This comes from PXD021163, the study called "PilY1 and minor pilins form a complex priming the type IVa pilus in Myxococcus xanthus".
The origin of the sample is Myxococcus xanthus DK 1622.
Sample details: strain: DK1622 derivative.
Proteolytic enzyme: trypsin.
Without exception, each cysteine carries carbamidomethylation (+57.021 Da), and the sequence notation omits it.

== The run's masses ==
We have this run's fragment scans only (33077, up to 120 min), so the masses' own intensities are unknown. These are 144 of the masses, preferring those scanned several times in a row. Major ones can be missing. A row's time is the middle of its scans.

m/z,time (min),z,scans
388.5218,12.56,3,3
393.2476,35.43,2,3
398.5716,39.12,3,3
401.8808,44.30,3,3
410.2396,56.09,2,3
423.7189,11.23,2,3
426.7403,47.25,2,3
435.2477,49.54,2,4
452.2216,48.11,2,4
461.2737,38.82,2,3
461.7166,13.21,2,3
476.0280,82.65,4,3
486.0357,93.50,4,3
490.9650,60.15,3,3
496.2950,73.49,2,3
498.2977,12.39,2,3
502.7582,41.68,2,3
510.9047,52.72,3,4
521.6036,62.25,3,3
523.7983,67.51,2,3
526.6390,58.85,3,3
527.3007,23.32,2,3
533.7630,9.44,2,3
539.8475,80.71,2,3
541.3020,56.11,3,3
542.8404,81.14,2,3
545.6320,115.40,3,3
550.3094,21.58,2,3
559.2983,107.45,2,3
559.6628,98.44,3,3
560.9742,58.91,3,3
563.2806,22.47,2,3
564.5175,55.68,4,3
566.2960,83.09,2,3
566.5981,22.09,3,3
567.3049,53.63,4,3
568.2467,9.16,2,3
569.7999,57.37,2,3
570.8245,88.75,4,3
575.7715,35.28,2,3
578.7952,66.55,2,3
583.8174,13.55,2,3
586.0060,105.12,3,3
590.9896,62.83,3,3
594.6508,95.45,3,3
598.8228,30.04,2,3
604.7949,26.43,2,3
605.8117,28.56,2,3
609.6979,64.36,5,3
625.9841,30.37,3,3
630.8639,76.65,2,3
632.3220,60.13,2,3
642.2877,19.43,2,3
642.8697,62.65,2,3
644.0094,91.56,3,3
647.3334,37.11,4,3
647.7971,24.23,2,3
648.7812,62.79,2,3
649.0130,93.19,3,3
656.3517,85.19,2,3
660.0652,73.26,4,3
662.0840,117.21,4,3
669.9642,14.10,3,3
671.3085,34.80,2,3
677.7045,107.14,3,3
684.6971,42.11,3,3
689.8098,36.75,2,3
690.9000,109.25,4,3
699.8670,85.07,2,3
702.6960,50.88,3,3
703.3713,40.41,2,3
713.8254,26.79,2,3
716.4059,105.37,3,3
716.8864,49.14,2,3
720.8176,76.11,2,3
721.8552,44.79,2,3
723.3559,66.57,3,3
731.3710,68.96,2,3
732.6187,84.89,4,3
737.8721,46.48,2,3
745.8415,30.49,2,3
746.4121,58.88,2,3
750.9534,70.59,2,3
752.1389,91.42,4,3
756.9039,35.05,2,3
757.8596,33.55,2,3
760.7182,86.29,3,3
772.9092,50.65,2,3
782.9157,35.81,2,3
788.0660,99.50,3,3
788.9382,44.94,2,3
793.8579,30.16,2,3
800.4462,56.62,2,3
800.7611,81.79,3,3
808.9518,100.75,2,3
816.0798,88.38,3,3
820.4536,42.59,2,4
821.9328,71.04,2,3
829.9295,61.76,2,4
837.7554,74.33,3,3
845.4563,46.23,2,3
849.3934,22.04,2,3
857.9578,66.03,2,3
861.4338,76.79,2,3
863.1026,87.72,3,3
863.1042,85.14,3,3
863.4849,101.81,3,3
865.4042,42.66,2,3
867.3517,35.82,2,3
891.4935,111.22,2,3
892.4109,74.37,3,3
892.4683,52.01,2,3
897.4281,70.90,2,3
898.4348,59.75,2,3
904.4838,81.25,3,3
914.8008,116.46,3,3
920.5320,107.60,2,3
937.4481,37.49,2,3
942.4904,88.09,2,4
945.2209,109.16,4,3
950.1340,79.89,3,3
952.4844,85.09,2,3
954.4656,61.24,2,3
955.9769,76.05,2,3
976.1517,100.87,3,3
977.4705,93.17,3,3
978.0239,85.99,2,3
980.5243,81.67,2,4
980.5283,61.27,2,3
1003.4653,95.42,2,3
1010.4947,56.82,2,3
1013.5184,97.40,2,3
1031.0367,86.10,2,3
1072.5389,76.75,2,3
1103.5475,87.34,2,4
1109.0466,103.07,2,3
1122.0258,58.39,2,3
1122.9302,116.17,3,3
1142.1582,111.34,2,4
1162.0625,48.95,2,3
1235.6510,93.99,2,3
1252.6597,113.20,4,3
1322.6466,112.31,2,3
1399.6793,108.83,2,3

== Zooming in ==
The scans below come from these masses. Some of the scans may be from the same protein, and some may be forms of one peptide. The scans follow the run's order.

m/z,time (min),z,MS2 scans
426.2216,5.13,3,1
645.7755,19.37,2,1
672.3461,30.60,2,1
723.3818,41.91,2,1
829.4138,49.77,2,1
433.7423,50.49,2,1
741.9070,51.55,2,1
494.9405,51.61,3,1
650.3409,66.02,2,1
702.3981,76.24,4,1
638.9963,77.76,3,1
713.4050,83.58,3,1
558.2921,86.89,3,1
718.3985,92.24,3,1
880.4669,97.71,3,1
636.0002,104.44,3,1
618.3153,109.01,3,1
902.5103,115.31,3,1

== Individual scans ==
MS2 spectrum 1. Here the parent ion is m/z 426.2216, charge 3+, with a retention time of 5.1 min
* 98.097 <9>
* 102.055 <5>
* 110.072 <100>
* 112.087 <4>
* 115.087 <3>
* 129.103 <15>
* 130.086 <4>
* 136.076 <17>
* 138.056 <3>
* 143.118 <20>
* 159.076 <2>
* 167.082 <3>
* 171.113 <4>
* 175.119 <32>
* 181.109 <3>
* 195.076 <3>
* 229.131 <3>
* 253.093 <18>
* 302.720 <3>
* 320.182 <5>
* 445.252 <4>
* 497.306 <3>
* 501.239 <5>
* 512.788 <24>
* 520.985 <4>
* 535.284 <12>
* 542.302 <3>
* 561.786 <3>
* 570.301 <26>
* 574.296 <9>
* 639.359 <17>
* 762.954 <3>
Best candidate: HDASARPPAGAAR, probability 0.99
Source protein: Protein kinase domain protein (MXAN_2077, Q1DAL7)
Fragment matches: y1 = 175.119, y5 = 445.252, y6 = 542.302, y7 = 639.359, y7++ = 320.182, y11++ = 512.788, y12++ = 570.301, b2 = 253.093, y2-NH3 = 229.131, y12-NH3++ = 561.786, int(AS) = 159.076, imm(H) = 110.072, imm(R-NH3) = 112.087

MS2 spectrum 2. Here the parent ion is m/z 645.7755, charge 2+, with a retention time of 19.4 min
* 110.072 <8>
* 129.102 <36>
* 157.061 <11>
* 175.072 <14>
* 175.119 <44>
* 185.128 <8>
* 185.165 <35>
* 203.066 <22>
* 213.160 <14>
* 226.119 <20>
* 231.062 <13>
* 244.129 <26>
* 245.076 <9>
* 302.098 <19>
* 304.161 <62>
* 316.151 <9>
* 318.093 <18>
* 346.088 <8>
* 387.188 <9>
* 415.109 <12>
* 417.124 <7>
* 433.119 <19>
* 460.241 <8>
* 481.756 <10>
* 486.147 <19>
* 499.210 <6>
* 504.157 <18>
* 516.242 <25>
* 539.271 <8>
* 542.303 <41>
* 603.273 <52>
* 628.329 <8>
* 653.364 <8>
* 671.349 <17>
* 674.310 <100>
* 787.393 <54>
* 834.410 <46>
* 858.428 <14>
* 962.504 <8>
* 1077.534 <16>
Best candidate: SDDDALASPDER, probability 0.99
Source protein: Protein kinase domain protein (MXAN_2077, Q1DAL7)
Fragment matches: y1 = 175.119, y2 = 304.161, y4 = 516.242, y5 = 603.273, y6 = 674.310, y7 = 787.393, y8 = 858.428, b2 = 203.066, b3 = 318.093, b4 = 433.119, b5 = 504.157, y4-NH3 = 499.210, b4-H2O = 415.109, b5-H2O = 486.147, a2 = 175.072, int(AL) = 185.128, int(DD) = 231.062, int(DE) = 245.076, int(DDA) = 302.098, int(DDD) = 346.088, int(DDDA) = 417.124

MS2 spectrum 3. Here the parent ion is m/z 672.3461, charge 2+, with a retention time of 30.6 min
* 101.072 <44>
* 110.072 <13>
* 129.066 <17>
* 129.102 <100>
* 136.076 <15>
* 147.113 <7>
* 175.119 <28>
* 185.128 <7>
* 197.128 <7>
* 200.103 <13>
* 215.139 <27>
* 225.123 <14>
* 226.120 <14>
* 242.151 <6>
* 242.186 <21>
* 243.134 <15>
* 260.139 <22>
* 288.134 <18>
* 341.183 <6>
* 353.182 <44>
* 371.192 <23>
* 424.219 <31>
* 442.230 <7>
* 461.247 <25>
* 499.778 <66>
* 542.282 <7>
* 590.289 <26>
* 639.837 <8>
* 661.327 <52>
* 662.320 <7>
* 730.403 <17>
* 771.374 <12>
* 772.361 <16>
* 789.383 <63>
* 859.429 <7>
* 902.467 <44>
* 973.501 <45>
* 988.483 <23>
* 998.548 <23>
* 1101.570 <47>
Best candidate: ELQALQAESAQR, probability 0.90
Source protein: Uncharacterized protein (MXAN_0486, Q1DF17)
Fragment matches: y1 = 175.119, y4 = 461.247, y5 = 590.289, y6 = 661.327, y7 = 789.383, y8 = 902.467, y9 = 973.501, y10 = 1101.570, b2 = 243.134, b3 = 371.192, b4 = 442.230, y7-H2O = 771.374, y7-NH3 = 772.361, y10-H2O++ = 542.282, b2-H2O = 225.123, b3-H2O = 353.182, b4-H2O = 424.219, a2 = 215.139, int(AL) = 185.128, int(QA) = 200.103, int(LQ) = 242.151, imm(Q) = 101.072

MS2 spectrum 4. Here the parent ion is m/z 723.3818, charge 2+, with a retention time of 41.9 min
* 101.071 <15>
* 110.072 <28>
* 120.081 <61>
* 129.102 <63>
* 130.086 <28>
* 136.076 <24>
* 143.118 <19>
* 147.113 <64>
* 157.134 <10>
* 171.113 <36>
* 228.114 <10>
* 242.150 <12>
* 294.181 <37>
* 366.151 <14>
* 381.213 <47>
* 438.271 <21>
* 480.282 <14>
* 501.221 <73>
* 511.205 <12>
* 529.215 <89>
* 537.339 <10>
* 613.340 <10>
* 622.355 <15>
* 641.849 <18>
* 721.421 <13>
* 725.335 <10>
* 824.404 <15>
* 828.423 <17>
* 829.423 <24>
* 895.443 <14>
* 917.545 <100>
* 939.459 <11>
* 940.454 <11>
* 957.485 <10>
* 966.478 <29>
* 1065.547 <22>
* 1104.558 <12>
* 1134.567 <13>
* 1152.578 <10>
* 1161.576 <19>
Best candidate: YGGGGHPVVAAVSFK, probability 0.99
Source protein: DHHA1 domain-containing protein (MXAN_1985, Q1DAV3)
Fragment matches: y1 = 147.113, y2 = 294.181, y3 = 381.213, y4 = 480.282, y6 = 622.355, y7 = 721.421, y9 = 917.545, y13++ = 613.340, y14++ = 641.849, b6 = 529.215, b8 = 725.335, b9 = 824.404, b10 = 895.443, b11 = 966.478, b12 = 1065.547, b13 = 1152.578, y1-H2O = 129.102, y1-NH3 = 130.086, b6-H2O = 511.205, b13-H2O = 1134.567, a6 = 501.221, int(VA-CO) = 143.118, int(VA) = 171.113, int(VAA) = 242.150, int(PVVAA) = 438.271, int(PVVAAV) = 537.339, imm(H) = 110.072, imm(F) = 120.081, imm(Y) = 136.076

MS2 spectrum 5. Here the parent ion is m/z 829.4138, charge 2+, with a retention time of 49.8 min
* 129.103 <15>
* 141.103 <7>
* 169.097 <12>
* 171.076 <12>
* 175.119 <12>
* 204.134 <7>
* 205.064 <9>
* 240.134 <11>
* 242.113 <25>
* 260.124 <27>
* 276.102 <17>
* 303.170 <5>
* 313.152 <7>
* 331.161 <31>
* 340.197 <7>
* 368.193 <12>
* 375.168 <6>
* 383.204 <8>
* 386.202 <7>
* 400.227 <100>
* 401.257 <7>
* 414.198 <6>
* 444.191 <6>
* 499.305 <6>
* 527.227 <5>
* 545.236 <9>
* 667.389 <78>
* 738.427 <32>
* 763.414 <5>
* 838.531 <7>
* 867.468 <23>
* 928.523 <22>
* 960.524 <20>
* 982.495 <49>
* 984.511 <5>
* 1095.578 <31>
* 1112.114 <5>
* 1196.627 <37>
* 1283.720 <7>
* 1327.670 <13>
Best candidate: STAAMTLDEAPAVPAGR, probability 0.99
Source protein: Protein kinase domain protein (MXAN_2077, Q1DAL7)
Fragment matches: y1 = 175.119, y4 = 400.227, y7 = 667.389, y8 = 738.427, y9 = 867.468, y10 = 982.495, y11 = 1095.578, y12 = 1196.627, y13 = 1327.670, b3 = 260.124, b4 = 331.161, y4-NH3 = 383.204, b2-H2O = 171.076, b3-H2O = 242.113, b4-H2O = 313.152, b5-H2O = 444.191, b6-H2O = 545.236, int(AP-CO) = 141.103, int(AP) = 169.097, int(APA) = 240.134, int(TAAM) = 375.168

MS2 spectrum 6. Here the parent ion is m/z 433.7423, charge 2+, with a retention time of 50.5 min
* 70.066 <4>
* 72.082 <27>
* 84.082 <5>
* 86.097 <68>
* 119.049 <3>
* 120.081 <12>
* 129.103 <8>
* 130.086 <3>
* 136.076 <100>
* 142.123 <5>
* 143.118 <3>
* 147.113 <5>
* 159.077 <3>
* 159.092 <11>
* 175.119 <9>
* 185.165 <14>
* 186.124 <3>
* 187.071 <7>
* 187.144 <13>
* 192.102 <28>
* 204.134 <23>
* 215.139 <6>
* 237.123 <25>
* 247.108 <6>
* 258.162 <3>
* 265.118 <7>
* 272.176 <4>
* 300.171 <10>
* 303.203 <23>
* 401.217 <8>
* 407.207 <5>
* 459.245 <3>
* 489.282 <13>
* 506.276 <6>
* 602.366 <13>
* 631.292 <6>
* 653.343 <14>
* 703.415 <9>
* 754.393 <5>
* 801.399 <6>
Best candidate: YTLWVGK, probability 0.99
Source protein: DHHA1 domain-containing protein (MXAN_1985, Q1DAV3)
Fragment matches: y1 = 147.113, y2 = 204.134, y3 = 303.203, y4 = 489.282, y5 = 602.366, y6 = 703.415, b2 = 265.118, y1-H2O = 129.103, y1-NH3 = 130.086, y2-H2O = 186.124, b2-H2O = 247.108, a2 = 237.123, int(TL-CO) = 187.144, int(TL) = 215.139, int(LW-CO) = 272.176, int(LW) = 300.171, int(TLW) = 401.217, imm(V) = 72.082, imm(K-NH3) = 84.082, imm(L/I) = 86.097, imm(Y) = 136.076, imm(W) = 159.092

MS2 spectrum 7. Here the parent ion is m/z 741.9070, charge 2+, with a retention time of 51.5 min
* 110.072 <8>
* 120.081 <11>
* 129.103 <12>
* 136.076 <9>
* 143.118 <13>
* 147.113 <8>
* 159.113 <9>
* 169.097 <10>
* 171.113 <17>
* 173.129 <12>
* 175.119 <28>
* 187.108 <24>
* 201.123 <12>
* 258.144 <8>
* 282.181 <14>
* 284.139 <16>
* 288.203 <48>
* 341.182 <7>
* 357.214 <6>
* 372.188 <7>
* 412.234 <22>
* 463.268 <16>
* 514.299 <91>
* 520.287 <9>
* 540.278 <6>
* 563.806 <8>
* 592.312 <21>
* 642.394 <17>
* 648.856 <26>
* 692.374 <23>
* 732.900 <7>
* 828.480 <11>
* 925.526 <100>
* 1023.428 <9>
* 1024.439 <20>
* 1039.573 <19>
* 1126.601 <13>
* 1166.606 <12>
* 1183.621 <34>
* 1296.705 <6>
Best candidate: VSIGSNPWKPELR, probability 0.99
Source protein: DHHA1 domain-containing protein (MXAN_1985, Q1DAV3)
Fragment matches: y1 = 175.119, y2 = 288.203, y4 = 514.299, y5 = 642.394, y6 = 828.480, y7 = 925.526, y7++ = 463.268, y8 = 1039.573, y8++ = 520.287, y9 = 1126.601, y9++ = 563.806, y10 = 1183.621, y10++ = 592.312, y11 = 1296.705, y11++ = 648.856, y12++ = 692.374, b2 = 187.108, b4 = 357.214, y10-NH3 = 1166.606, b2-H2O = 169.097, b3-H2O = 282.181, b6-H2O = 540.278, a2 = 159.113, precursor-H2O++ = 732.900, int(IG-CO) = 143.118, int(IG) = 171.113, int(SI-CO) = 173.129, int(SI) = 201.123, int(SIG) = 258.144, int(PW) = 284.139, int(IGSN) = 372.188, int(PWK) = 412.234

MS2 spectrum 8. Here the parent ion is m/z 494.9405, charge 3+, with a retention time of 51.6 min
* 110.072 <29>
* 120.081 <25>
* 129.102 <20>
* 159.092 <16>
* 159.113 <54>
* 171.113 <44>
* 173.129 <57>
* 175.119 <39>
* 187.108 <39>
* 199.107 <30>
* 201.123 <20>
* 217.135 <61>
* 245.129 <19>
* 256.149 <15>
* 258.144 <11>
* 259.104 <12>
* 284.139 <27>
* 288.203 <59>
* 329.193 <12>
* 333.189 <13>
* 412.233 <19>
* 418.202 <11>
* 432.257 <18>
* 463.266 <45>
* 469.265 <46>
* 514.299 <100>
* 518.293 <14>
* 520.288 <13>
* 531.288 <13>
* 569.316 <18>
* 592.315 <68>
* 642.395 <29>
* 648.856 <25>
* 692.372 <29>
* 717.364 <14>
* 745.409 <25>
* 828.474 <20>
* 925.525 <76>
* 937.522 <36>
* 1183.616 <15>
The same neutral mass as scan 7, in a different charge state and at about the same time. Shared peaks include that scan's y6, y7, y7++, y8++, y10, y10++, y11++ and y12++.
Best candidate: VSIGSNPWKPELR, probability 0.99
Source protein: DHHA1 domain-containing protein (MXAN_1985, Q1DAV3)
Fragment matches: y1 = 175.119, y2 = 288.203, y4 = 514.299, y5 = 642.395, y6 = 828.474, y7 = 925.525, y7++ = 463.266, y8++ = 520.288, y10 = 1183.616, y10++ = 592.315, y11++ = 648.856, y12++ = 692.372, b2 = 187.108, a2 = 159.113, int(IG) = 171.113, int(SI-CO) = 173.129, int(SI) = 201.123, int(SIG) = 258.144, int(GSN) = 259.104, int(PW) = 284.139, int(PWK) = 412.233, imm(W) = 159.092
Probably mixed in: TPTPFPSALHVASR [z=3] - b2 = 199.107, y3 = 333.189, y4 = 432.257, y5 = 569.316, y9 = 937.522

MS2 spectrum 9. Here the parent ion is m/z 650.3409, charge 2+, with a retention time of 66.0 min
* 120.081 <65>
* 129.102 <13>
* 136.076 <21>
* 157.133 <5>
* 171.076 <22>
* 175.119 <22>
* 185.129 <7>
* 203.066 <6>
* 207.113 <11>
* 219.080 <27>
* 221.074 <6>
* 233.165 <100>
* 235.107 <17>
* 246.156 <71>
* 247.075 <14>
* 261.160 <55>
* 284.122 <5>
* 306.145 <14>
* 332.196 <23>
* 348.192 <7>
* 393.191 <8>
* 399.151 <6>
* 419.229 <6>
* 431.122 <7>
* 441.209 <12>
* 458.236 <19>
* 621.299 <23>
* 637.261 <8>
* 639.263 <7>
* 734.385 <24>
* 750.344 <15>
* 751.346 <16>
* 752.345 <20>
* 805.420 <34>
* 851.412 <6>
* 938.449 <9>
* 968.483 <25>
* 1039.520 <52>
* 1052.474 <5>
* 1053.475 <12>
Best candidate: FIAYALYPDAR, probability 0.99
Source protein: DHHA1 domain-containing protein (MXAN_1985, Q1DAV3)
Fragment matches: y1 = 175.119, y2 = 246.156, y4 = 458.236, y5 = 621.299, y6 = 734.385, y7 = 805.420, y8 = 968.483, y9 = 1039.520, b2 = 261.160, b3 = 332.196, y4-NH3 = 441.209, a2 = 233.165, int(IA-CO) = 157.133, int(IA) = 185.129, int(AY-CO) = 207.113, int(AY) = 235.107, int(PDA) = 284.122, int(AYA) = 306.145, int(IAY) = 348.192, int(IAYA) = 419.229, imm(F) = 120.081, imm(Y) = 136.076

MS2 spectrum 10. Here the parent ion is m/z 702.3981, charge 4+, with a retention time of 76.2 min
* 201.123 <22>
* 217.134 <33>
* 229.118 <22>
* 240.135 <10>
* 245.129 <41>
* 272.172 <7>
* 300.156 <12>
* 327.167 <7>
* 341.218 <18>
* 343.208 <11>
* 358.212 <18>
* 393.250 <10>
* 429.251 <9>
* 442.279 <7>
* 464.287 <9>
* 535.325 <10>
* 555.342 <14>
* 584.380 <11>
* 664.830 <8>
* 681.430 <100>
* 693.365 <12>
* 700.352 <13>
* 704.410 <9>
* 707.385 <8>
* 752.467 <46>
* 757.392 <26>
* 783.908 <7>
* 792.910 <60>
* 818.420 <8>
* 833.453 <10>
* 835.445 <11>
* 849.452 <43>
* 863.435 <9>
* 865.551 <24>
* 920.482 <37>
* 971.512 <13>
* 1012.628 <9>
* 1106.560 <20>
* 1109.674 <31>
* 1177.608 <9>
Best candidate: GKPAASPAPQHLTEQALPFIAPPVVAAK, probability 0.90
Source protein: Protein kinase domain protein (MXAN_2077, Q1DAL7)
Fragment matches: y6 = 584.380, y7 = 681.430, y7++ = 341.218, y8 = 752.467, y9 = 865.551, y10 = 1012.628, y11 = 1109.674, y11++ = 555.342, b14++ = 693.365, b15++ = 757.392, b16++ = 792.910, b17++ = 849.452, b19++ = 971.512, y2-NH3 = 201.123, b16-H2O++ = 783.908, int(PF-CO) = 217.134, int(PAA) = 240.135, int(PF) = 245.129, int(PAAS) = 327.167, int(LPF) = 358.212, int(PPVV) = 393.250, int(ALPF) = 429.251, int(PPVVA) = 464.287, int(PPVVAA) = 535.325

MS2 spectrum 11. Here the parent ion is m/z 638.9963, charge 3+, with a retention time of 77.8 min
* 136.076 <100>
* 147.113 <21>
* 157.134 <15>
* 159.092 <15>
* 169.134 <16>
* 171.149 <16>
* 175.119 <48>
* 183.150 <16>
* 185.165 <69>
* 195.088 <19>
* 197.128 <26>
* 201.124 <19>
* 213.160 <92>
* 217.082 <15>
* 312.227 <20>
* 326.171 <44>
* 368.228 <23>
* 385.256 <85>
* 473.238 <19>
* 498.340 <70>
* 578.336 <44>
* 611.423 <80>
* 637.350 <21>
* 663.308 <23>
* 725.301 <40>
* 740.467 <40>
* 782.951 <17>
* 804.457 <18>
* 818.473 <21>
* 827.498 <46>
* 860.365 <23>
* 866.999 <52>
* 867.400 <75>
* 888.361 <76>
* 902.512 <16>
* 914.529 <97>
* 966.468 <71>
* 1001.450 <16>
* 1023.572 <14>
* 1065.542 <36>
Best candidate: GHFGPDGGYLSSEILPLR, probability 0.99
Source protein: Polyglutamate synthase CapA (MXAN_4905, Q1D2R1)
Fragment matches: y1 = 175.119, y3 = 385.256, y4 = 498.340, y5 = 611.423, y6 = 740.467, y7 = 827.498, y8 = 914.529, b2 = 195.088, b8 = 725.301, b9 = 888.361, b10 = 1001.450, y3-NH3 = 368.228, a9 = 860.365, int(LS) = 201.124, int(SE) = 217.082, imm(Y) = 136.076

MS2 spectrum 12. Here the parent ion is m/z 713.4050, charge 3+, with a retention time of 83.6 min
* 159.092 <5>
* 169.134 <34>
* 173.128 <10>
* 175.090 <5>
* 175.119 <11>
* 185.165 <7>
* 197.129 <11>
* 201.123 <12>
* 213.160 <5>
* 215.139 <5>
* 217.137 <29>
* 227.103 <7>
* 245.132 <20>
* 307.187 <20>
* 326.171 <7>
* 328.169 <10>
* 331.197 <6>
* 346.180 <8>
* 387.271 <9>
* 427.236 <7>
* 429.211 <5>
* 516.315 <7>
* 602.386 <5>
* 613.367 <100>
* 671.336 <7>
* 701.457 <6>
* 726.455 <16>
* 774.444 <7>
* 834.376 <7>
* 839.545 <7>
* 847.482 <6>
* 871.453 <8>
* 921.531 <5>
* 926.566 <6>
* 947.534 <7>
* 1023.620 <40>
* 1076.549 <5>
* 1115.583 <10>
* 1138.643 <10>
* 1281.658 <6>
Best candidate: IMTVLEANKDPSLIPEVIR, probability 0.90
Source protein: DHHA1 domain-containing protein (MXAN_1985, Q1DAV3)
Fragment matches: y1 = 175.119, y3 = 387.271, y4 = 516.315, y5 = 613.367, y5++ = 307.187, y6 = 726.455, y8 = 926.566, y9 = 1023.620, y10 = 1138.643, y15++ = 847.482, y17++ = 947.534, b2 = 245.132, b3 = 346.180, b10 = 1115.583, b3-H2O = 328.169, b4-H2O = 427.236, b12-H2O = 1281.658, a2 = 217.137, int(TV-CO) = 173.128, int(VL-CO) = 185.165, int(TV) = 201.123, int(VL) = 213.160, int(PE) = 227.103, int(PEV) = 326.171, int(ANKD) = 429.211

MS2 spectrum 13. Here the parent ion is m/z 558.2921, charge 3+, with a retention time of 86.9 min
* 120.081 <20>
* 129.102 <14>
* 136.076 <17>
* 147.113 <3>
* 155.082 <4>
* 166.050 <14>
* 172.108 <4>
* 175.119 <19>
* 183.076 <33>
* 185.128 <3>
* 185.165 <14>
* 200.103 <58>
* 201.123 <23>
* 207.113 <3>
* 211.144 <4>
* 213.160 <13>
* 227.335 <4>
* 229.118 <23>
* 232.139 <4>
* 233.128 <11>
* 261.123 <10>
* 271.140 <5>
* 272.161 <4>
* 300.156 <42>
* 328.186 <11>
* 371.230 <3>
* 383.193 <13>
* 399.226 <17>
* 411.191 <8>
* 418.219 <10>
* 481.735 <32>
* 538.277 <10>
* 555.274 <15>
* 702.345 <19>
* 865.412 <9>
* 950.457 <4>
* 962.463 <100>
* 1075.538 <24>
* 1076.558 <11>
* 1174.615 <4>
Best candidate: AQADIVLPYFHWGR, probability 0.99
Source protein: Polyglutamate synthase CapA (MXAN_4905, Q1D2R1)
Fragment matches: y1 = 175.119, y2 = 232.139, y3 = 418.219, y4 = 555.274, y5 = 702.345, y6 = 865.412, y7 = 962.463, y7++ = 481.735, y8 = 1075.538, y8++ = 538.277, y9 = 1174.615, b2 = 200.103, b3 = 271.140, b2-NH3 = 183.076, a2 = 172.108, int(IV-CO) = 185.165, int(DI-CO) = 201.123, int(LP) = 211.144, int(IV) = 213.160, int(DI) = 229.118, int(PY-CO) = 233.128, int(PY) = 261.123, int(ADI) = 300.156, int(DIV) = 328.186, int(ADIV) = 399.226, imm(F) = 120.081, imm(Y) = 136.076

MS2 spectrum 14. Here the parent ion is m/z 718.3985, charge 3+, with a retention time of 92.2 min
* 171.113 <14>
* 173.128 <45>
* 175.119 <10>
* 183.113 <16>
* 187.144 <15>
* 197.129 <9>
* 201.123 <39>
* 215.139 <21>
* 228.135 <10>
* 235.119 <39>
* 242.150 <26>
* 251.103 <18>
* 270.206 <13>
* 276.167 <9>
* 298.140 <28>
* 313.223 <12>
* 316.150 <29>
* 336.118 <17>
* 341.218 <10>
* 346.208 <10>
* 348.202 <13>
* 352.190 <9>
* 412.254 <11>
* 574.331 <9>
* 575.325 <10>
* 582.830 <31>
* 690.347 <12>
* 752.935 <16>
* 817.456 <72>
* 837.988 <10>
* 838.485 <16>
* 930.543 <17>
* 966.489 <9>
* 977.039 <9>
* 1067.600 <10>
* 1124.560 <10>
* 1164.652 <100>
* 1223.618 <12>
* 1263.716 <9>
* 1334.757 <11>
Best candidate: VTDYGLGLAVPHLPFVQAQK, probability 0.99
Source protein: Protein kinase domain protein (MXAN_2077, Q1DAL7)
Fragment matches: y3 = 346.208, y7 = 817.456, y8 = 930.543, y9 = 1067.600, y10 = 1164.652, y10++ = 582.830, y11 = 1263.716, y12 = 1334.757, y14++ = 752.935, y16++ = 837.988, y18++ = 977.039, b2 = 201.123, b3 = 316.150, y6-NH3++ = 352.190, b2-H2O = 183.113, b3-H2O = 298.140, a2 = 173.128, int(GL) = 171.113, int(VP) = 197.129, int(VQ) = 228.135, int(PH) = 235.119, int(GLA) = 242.150, int(DYG) = 336.118, int(GLGL) = 341.218, int(PHL) = 348.202, y16++ iso1 = 838.485

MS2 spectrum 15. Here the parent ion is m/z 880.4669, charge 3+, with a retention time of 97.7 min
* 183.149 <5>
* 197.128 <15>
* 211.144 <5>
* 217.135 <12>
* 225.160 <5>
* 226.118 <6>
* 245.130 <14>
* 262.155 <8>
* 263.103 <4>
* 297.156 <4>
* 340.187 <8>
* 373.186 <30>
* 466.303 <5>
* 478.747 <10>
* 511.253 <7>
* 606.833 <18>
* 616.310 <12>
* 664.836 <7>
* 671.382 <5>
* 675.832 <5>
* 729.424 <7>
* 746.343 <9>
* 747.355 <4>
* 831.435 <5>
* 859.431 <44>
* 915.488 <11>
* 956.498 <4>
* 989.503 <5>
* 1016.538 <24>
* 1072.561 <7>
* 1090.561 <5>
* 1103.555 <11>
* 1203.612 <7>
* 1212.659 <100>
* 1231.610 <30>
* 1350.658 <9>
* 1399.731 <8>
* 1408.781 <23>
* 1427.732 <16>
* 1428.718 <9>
Best candidate: TDRFPELPFQPVPVTGEAAEAVLR, probability 0.90
Source protein: Polyglutamate synthase CapA (MXAN_4905, Q1D2R1)
Fragment matches: y7 = 729.424, y9 = 915.488, y10 = 1016.538, y12 = 1212.659, y12++ = 606.833, y14 = 1408.781, b3 = 373.186, b6 = 746.343, b7 = 859.431, b8++ = 478.747, b9 = 1103.555, b10 = 1231.610, b10++ = 616.310, b11++ = 664.836, b12 = 1427.732, a7 = 831.435, a10 = 1203.612, a12 = 1399.731, int(LP-CO) = 183.149, int(PV) = 197.128, int(LP) = 211.144, int(FP-CO) = 217.135, int(QP) = 226.118, int(FP) = 245.130, int(PEL) = 340.187

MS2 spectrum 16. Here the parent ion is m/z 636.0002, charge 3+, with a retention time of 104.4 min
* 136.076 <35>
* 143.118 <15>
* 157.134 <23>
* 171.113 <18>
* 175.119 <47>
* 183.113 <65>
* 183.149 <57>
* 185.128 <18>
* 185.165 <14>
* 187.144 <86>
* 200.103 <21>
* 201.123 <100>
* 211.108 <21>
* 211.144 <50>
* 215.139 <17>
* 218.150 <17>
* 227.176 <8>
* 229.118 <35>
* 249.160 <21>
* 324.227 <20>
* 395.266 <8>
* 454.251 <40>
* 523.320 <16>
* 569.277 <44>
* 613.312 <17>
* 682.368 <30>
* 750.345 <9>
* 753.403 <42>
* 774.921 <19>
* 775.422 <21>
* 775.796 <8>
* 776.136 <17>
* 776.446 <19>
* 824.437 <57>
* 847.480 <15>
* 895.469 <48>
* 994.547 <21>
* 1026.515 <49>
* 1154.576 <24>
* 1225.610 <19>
Best candidate: EVEPLLAQMAAALDAAHR, probability 0.99
Source protein: Protein kinase domain protein (MXAN_2077, Q1DAL7)
Fragment matches: y1 = 175.119, y4 = 454.251, y5 = 569.277, y6 = 682.368, y7 = 753.403, y8 = 824.437, y9 = 895.469, y10 = 1026.515, y11 = 1154.576, y12 = 1225.610, y12++ = 613.312, y15++ = 774.921, b2 = 229.118, b2-H2O = 211.108, a2 = 201.123, int(LA-CO) = 157.134, int(PL-CO) = 183.149, int(LA) = 185.128, int(AQ) = 200.103, int(PL) = 211.144, int(LL) = 227.176, int(PLL) = 324.227, int(PLLA) = 395.266, int(PLLAQ) = 523.320, y15++ iso1 = 775.422

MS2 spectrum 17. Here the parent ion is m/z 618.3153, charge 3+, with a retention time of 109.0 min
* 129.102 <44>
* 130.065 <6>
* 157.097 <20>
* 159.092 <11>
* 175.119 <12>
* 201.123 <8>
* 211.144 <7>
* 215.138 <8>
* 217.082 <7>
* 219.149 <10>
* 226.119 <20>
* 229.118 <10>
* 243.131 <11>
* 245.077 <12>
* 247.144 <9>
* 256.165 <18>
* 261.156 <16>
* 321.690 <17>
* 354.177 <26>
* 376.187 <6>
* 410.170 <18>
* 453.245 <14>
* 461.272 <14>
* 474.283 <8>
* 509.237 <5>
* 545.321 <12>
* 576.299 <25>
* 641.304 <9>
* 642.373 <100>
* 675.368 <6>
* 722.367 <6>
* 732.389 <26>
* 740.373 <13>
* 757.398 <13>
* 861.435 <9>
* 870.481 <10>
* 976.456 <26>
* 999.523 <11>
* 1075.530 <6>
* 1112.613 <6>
Best candidate: GVVFFDLVDEGVDSLNK, probability 0.99
Source protein: DHHA1 domain-containing protein (MXAN_1985, Q1DAV3)
Fragment matches: y2 = 261.156, y4 = 461.272, y5 = 576.299, y6 = 675.368, y7 = 732.389, y8 = 861.435, y9 = 976.456, y10 = 1075.530, b2 = 157.097, b3 = 256.165, a2 = 129.102, int(FDL) = 376.187, int(FFD) = 410.170, int(VFFD) = 509.237
Probably mixed in: WTPQQVLELDPAWLR [z=3] - y1 = 175.119, y3 = 474.283, y4 = 545.321, b5 = 641.304, y5 = 642.373, b6 = 740.373, y6 = 757.398, y7 = 870.481, y8 = 999.523, y9 = 1112.613

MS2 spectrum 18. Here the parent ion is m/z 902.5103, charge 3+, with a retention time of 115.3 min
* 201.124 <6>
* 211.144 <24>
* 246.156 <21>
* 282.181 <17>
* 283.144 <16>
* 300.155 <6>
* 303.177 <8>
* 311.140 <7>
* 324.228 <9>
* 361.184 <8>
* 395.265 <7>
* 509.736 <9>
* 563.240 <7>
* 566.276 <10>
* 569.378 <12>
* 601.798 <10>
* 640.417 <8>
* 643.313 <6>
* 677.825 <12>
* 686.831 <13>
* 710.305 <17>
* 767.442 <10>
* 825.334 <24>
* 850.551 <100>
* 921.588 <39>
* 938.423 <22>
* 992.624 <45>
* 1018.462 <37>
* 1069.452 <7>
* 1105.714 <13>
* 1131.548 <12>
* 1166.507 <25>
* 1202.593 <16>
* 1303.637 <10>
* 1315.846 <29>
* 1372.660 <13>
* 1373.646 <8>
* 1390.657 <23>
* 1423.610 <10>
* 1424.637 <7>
Best candidate: RMQSESLADIATSPLIAAPLAPLLAR, probability 0.90
Source protein: DHHA1 domain-containing protein (MXAN_1985, Q1DAV3)
Fragment matches: y2 = 246.156, y5 = 569.378, y6 = 640.417, y8 = 850.551, y9 = 921.588, y10 = 992.624, y11 = 1105.714, y13 = 1315.846, b9 = 1018.462, b9++ = 509.736, b10 = 1131.548, b10++ = 566.276, b11 = 1202.593, b11++ = 601.798, b12 = 1303.637, b13 = 1390.657, b12-H2O++ = 643.313, b13-H2O = 1372.660, b13-NH3 = 1373.646, b13-H2O++ = 686.831, int(SL) = 201.124, int(PL) = 211.144, int(APL) = 282.181, int(LAD) = 300.155, int(PLI) = 324.228, int(PLIA) = 395.265

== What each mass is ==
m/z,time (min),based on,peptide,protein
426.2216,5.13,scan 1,HDASARPPAGAAR,Protein kinase domain protein (Q1DAL7)
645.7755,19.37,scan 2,SDDDALASPDER,Protein kinase domain protein (Q1DAL7)
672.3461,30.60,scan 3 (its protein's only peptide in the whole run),ELQALQAESAQR,Uncharacterized protein (Q1DF17) (rests on one peptide)
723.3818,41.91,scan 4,YGGGGHPVVAAVSFK,DHHA1 domain-containing protein (Q1DAV3)
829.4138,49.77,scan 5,STAAMTLDEAPAVPAGR,Protein kinase domain protein (Q1DAL7)
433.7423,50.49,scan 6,YTLWVGK,DHHA1 domain-containing protein (Q1DAV3)
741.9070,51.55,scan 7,VSIGSNPWKPELR,DHHA1 domain-containing protein (Q1DAV3)
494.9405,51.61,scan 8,VSIGSNPWKPELR,DHHA1 domain-containing protein (Q1DAV3)
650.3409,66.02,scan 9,FIAYALYPDAR,DHHA1 domain-containing protein (Q1DAV3)
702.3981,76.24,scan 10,GKPAASPAPQHLTEQALPFIAPPVVAAK,Protein kinase domain protein (Q1DAL7)
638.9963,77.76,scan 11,GHFGPDGGYLSSEILPLR,Polyglutamate synthase CapA (Q1D2R1)
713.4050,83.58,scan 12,IMTVLEANKDPSLIPEVIR,DHHA1 domain-containing protein (Q1DAV3)
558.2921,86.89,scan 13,AQADIVLPYFHWGR,Polyglutamate synthase CapA (Q1D2R1)
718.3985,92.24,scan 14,VTDYGLGLAVPHLPFVQAQK,Protein kinase domain protein (Q1DAL7)
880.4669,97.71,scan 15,TDRFPELPFQPVPVTGEAAEAVLR,Polyglutamate synthase CapA (Q1D2R1)
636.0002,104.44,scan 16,EVEPLLAQMAAALDAAHR,Protein kinase domain protein (Q1DAL7)
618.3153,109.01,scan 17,GVVFFDLVDEGVDSLNK,DHHA1 domain-containing protein (Q1DAV3)
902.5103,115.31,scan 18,RMQSESLADIATSPLIAAPLAPLLAR,DHHA1 domain-containing protein (Q1DAV3)

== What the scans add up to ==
- Scans 1, 2, 5, 10, 14 and 16: 6 peptides of Protein kinase domain protein (MXAN_2077, Q1DAL7). These scans cover residues 24-36, 158-175, 196-215, 393-420, 482-498 and 672-683 of its 842 residues.
- Scans 4, 6, 7, 8, 9, 12, 17 and 18: 7 peptides of DHHA1 domain-containing protein (MXAN_1985, Q1DAV3). These scans cover residues 183-227, 244-278, 285-297 and 308-322 of its 344 residues.
- Scans 11, 13 and 15: 3 peptides of Polyglutamate synthase CapA (MXAN_4905, Q1D2R1). These scans cover residues 250-263 and 332-373 of its 405 residues.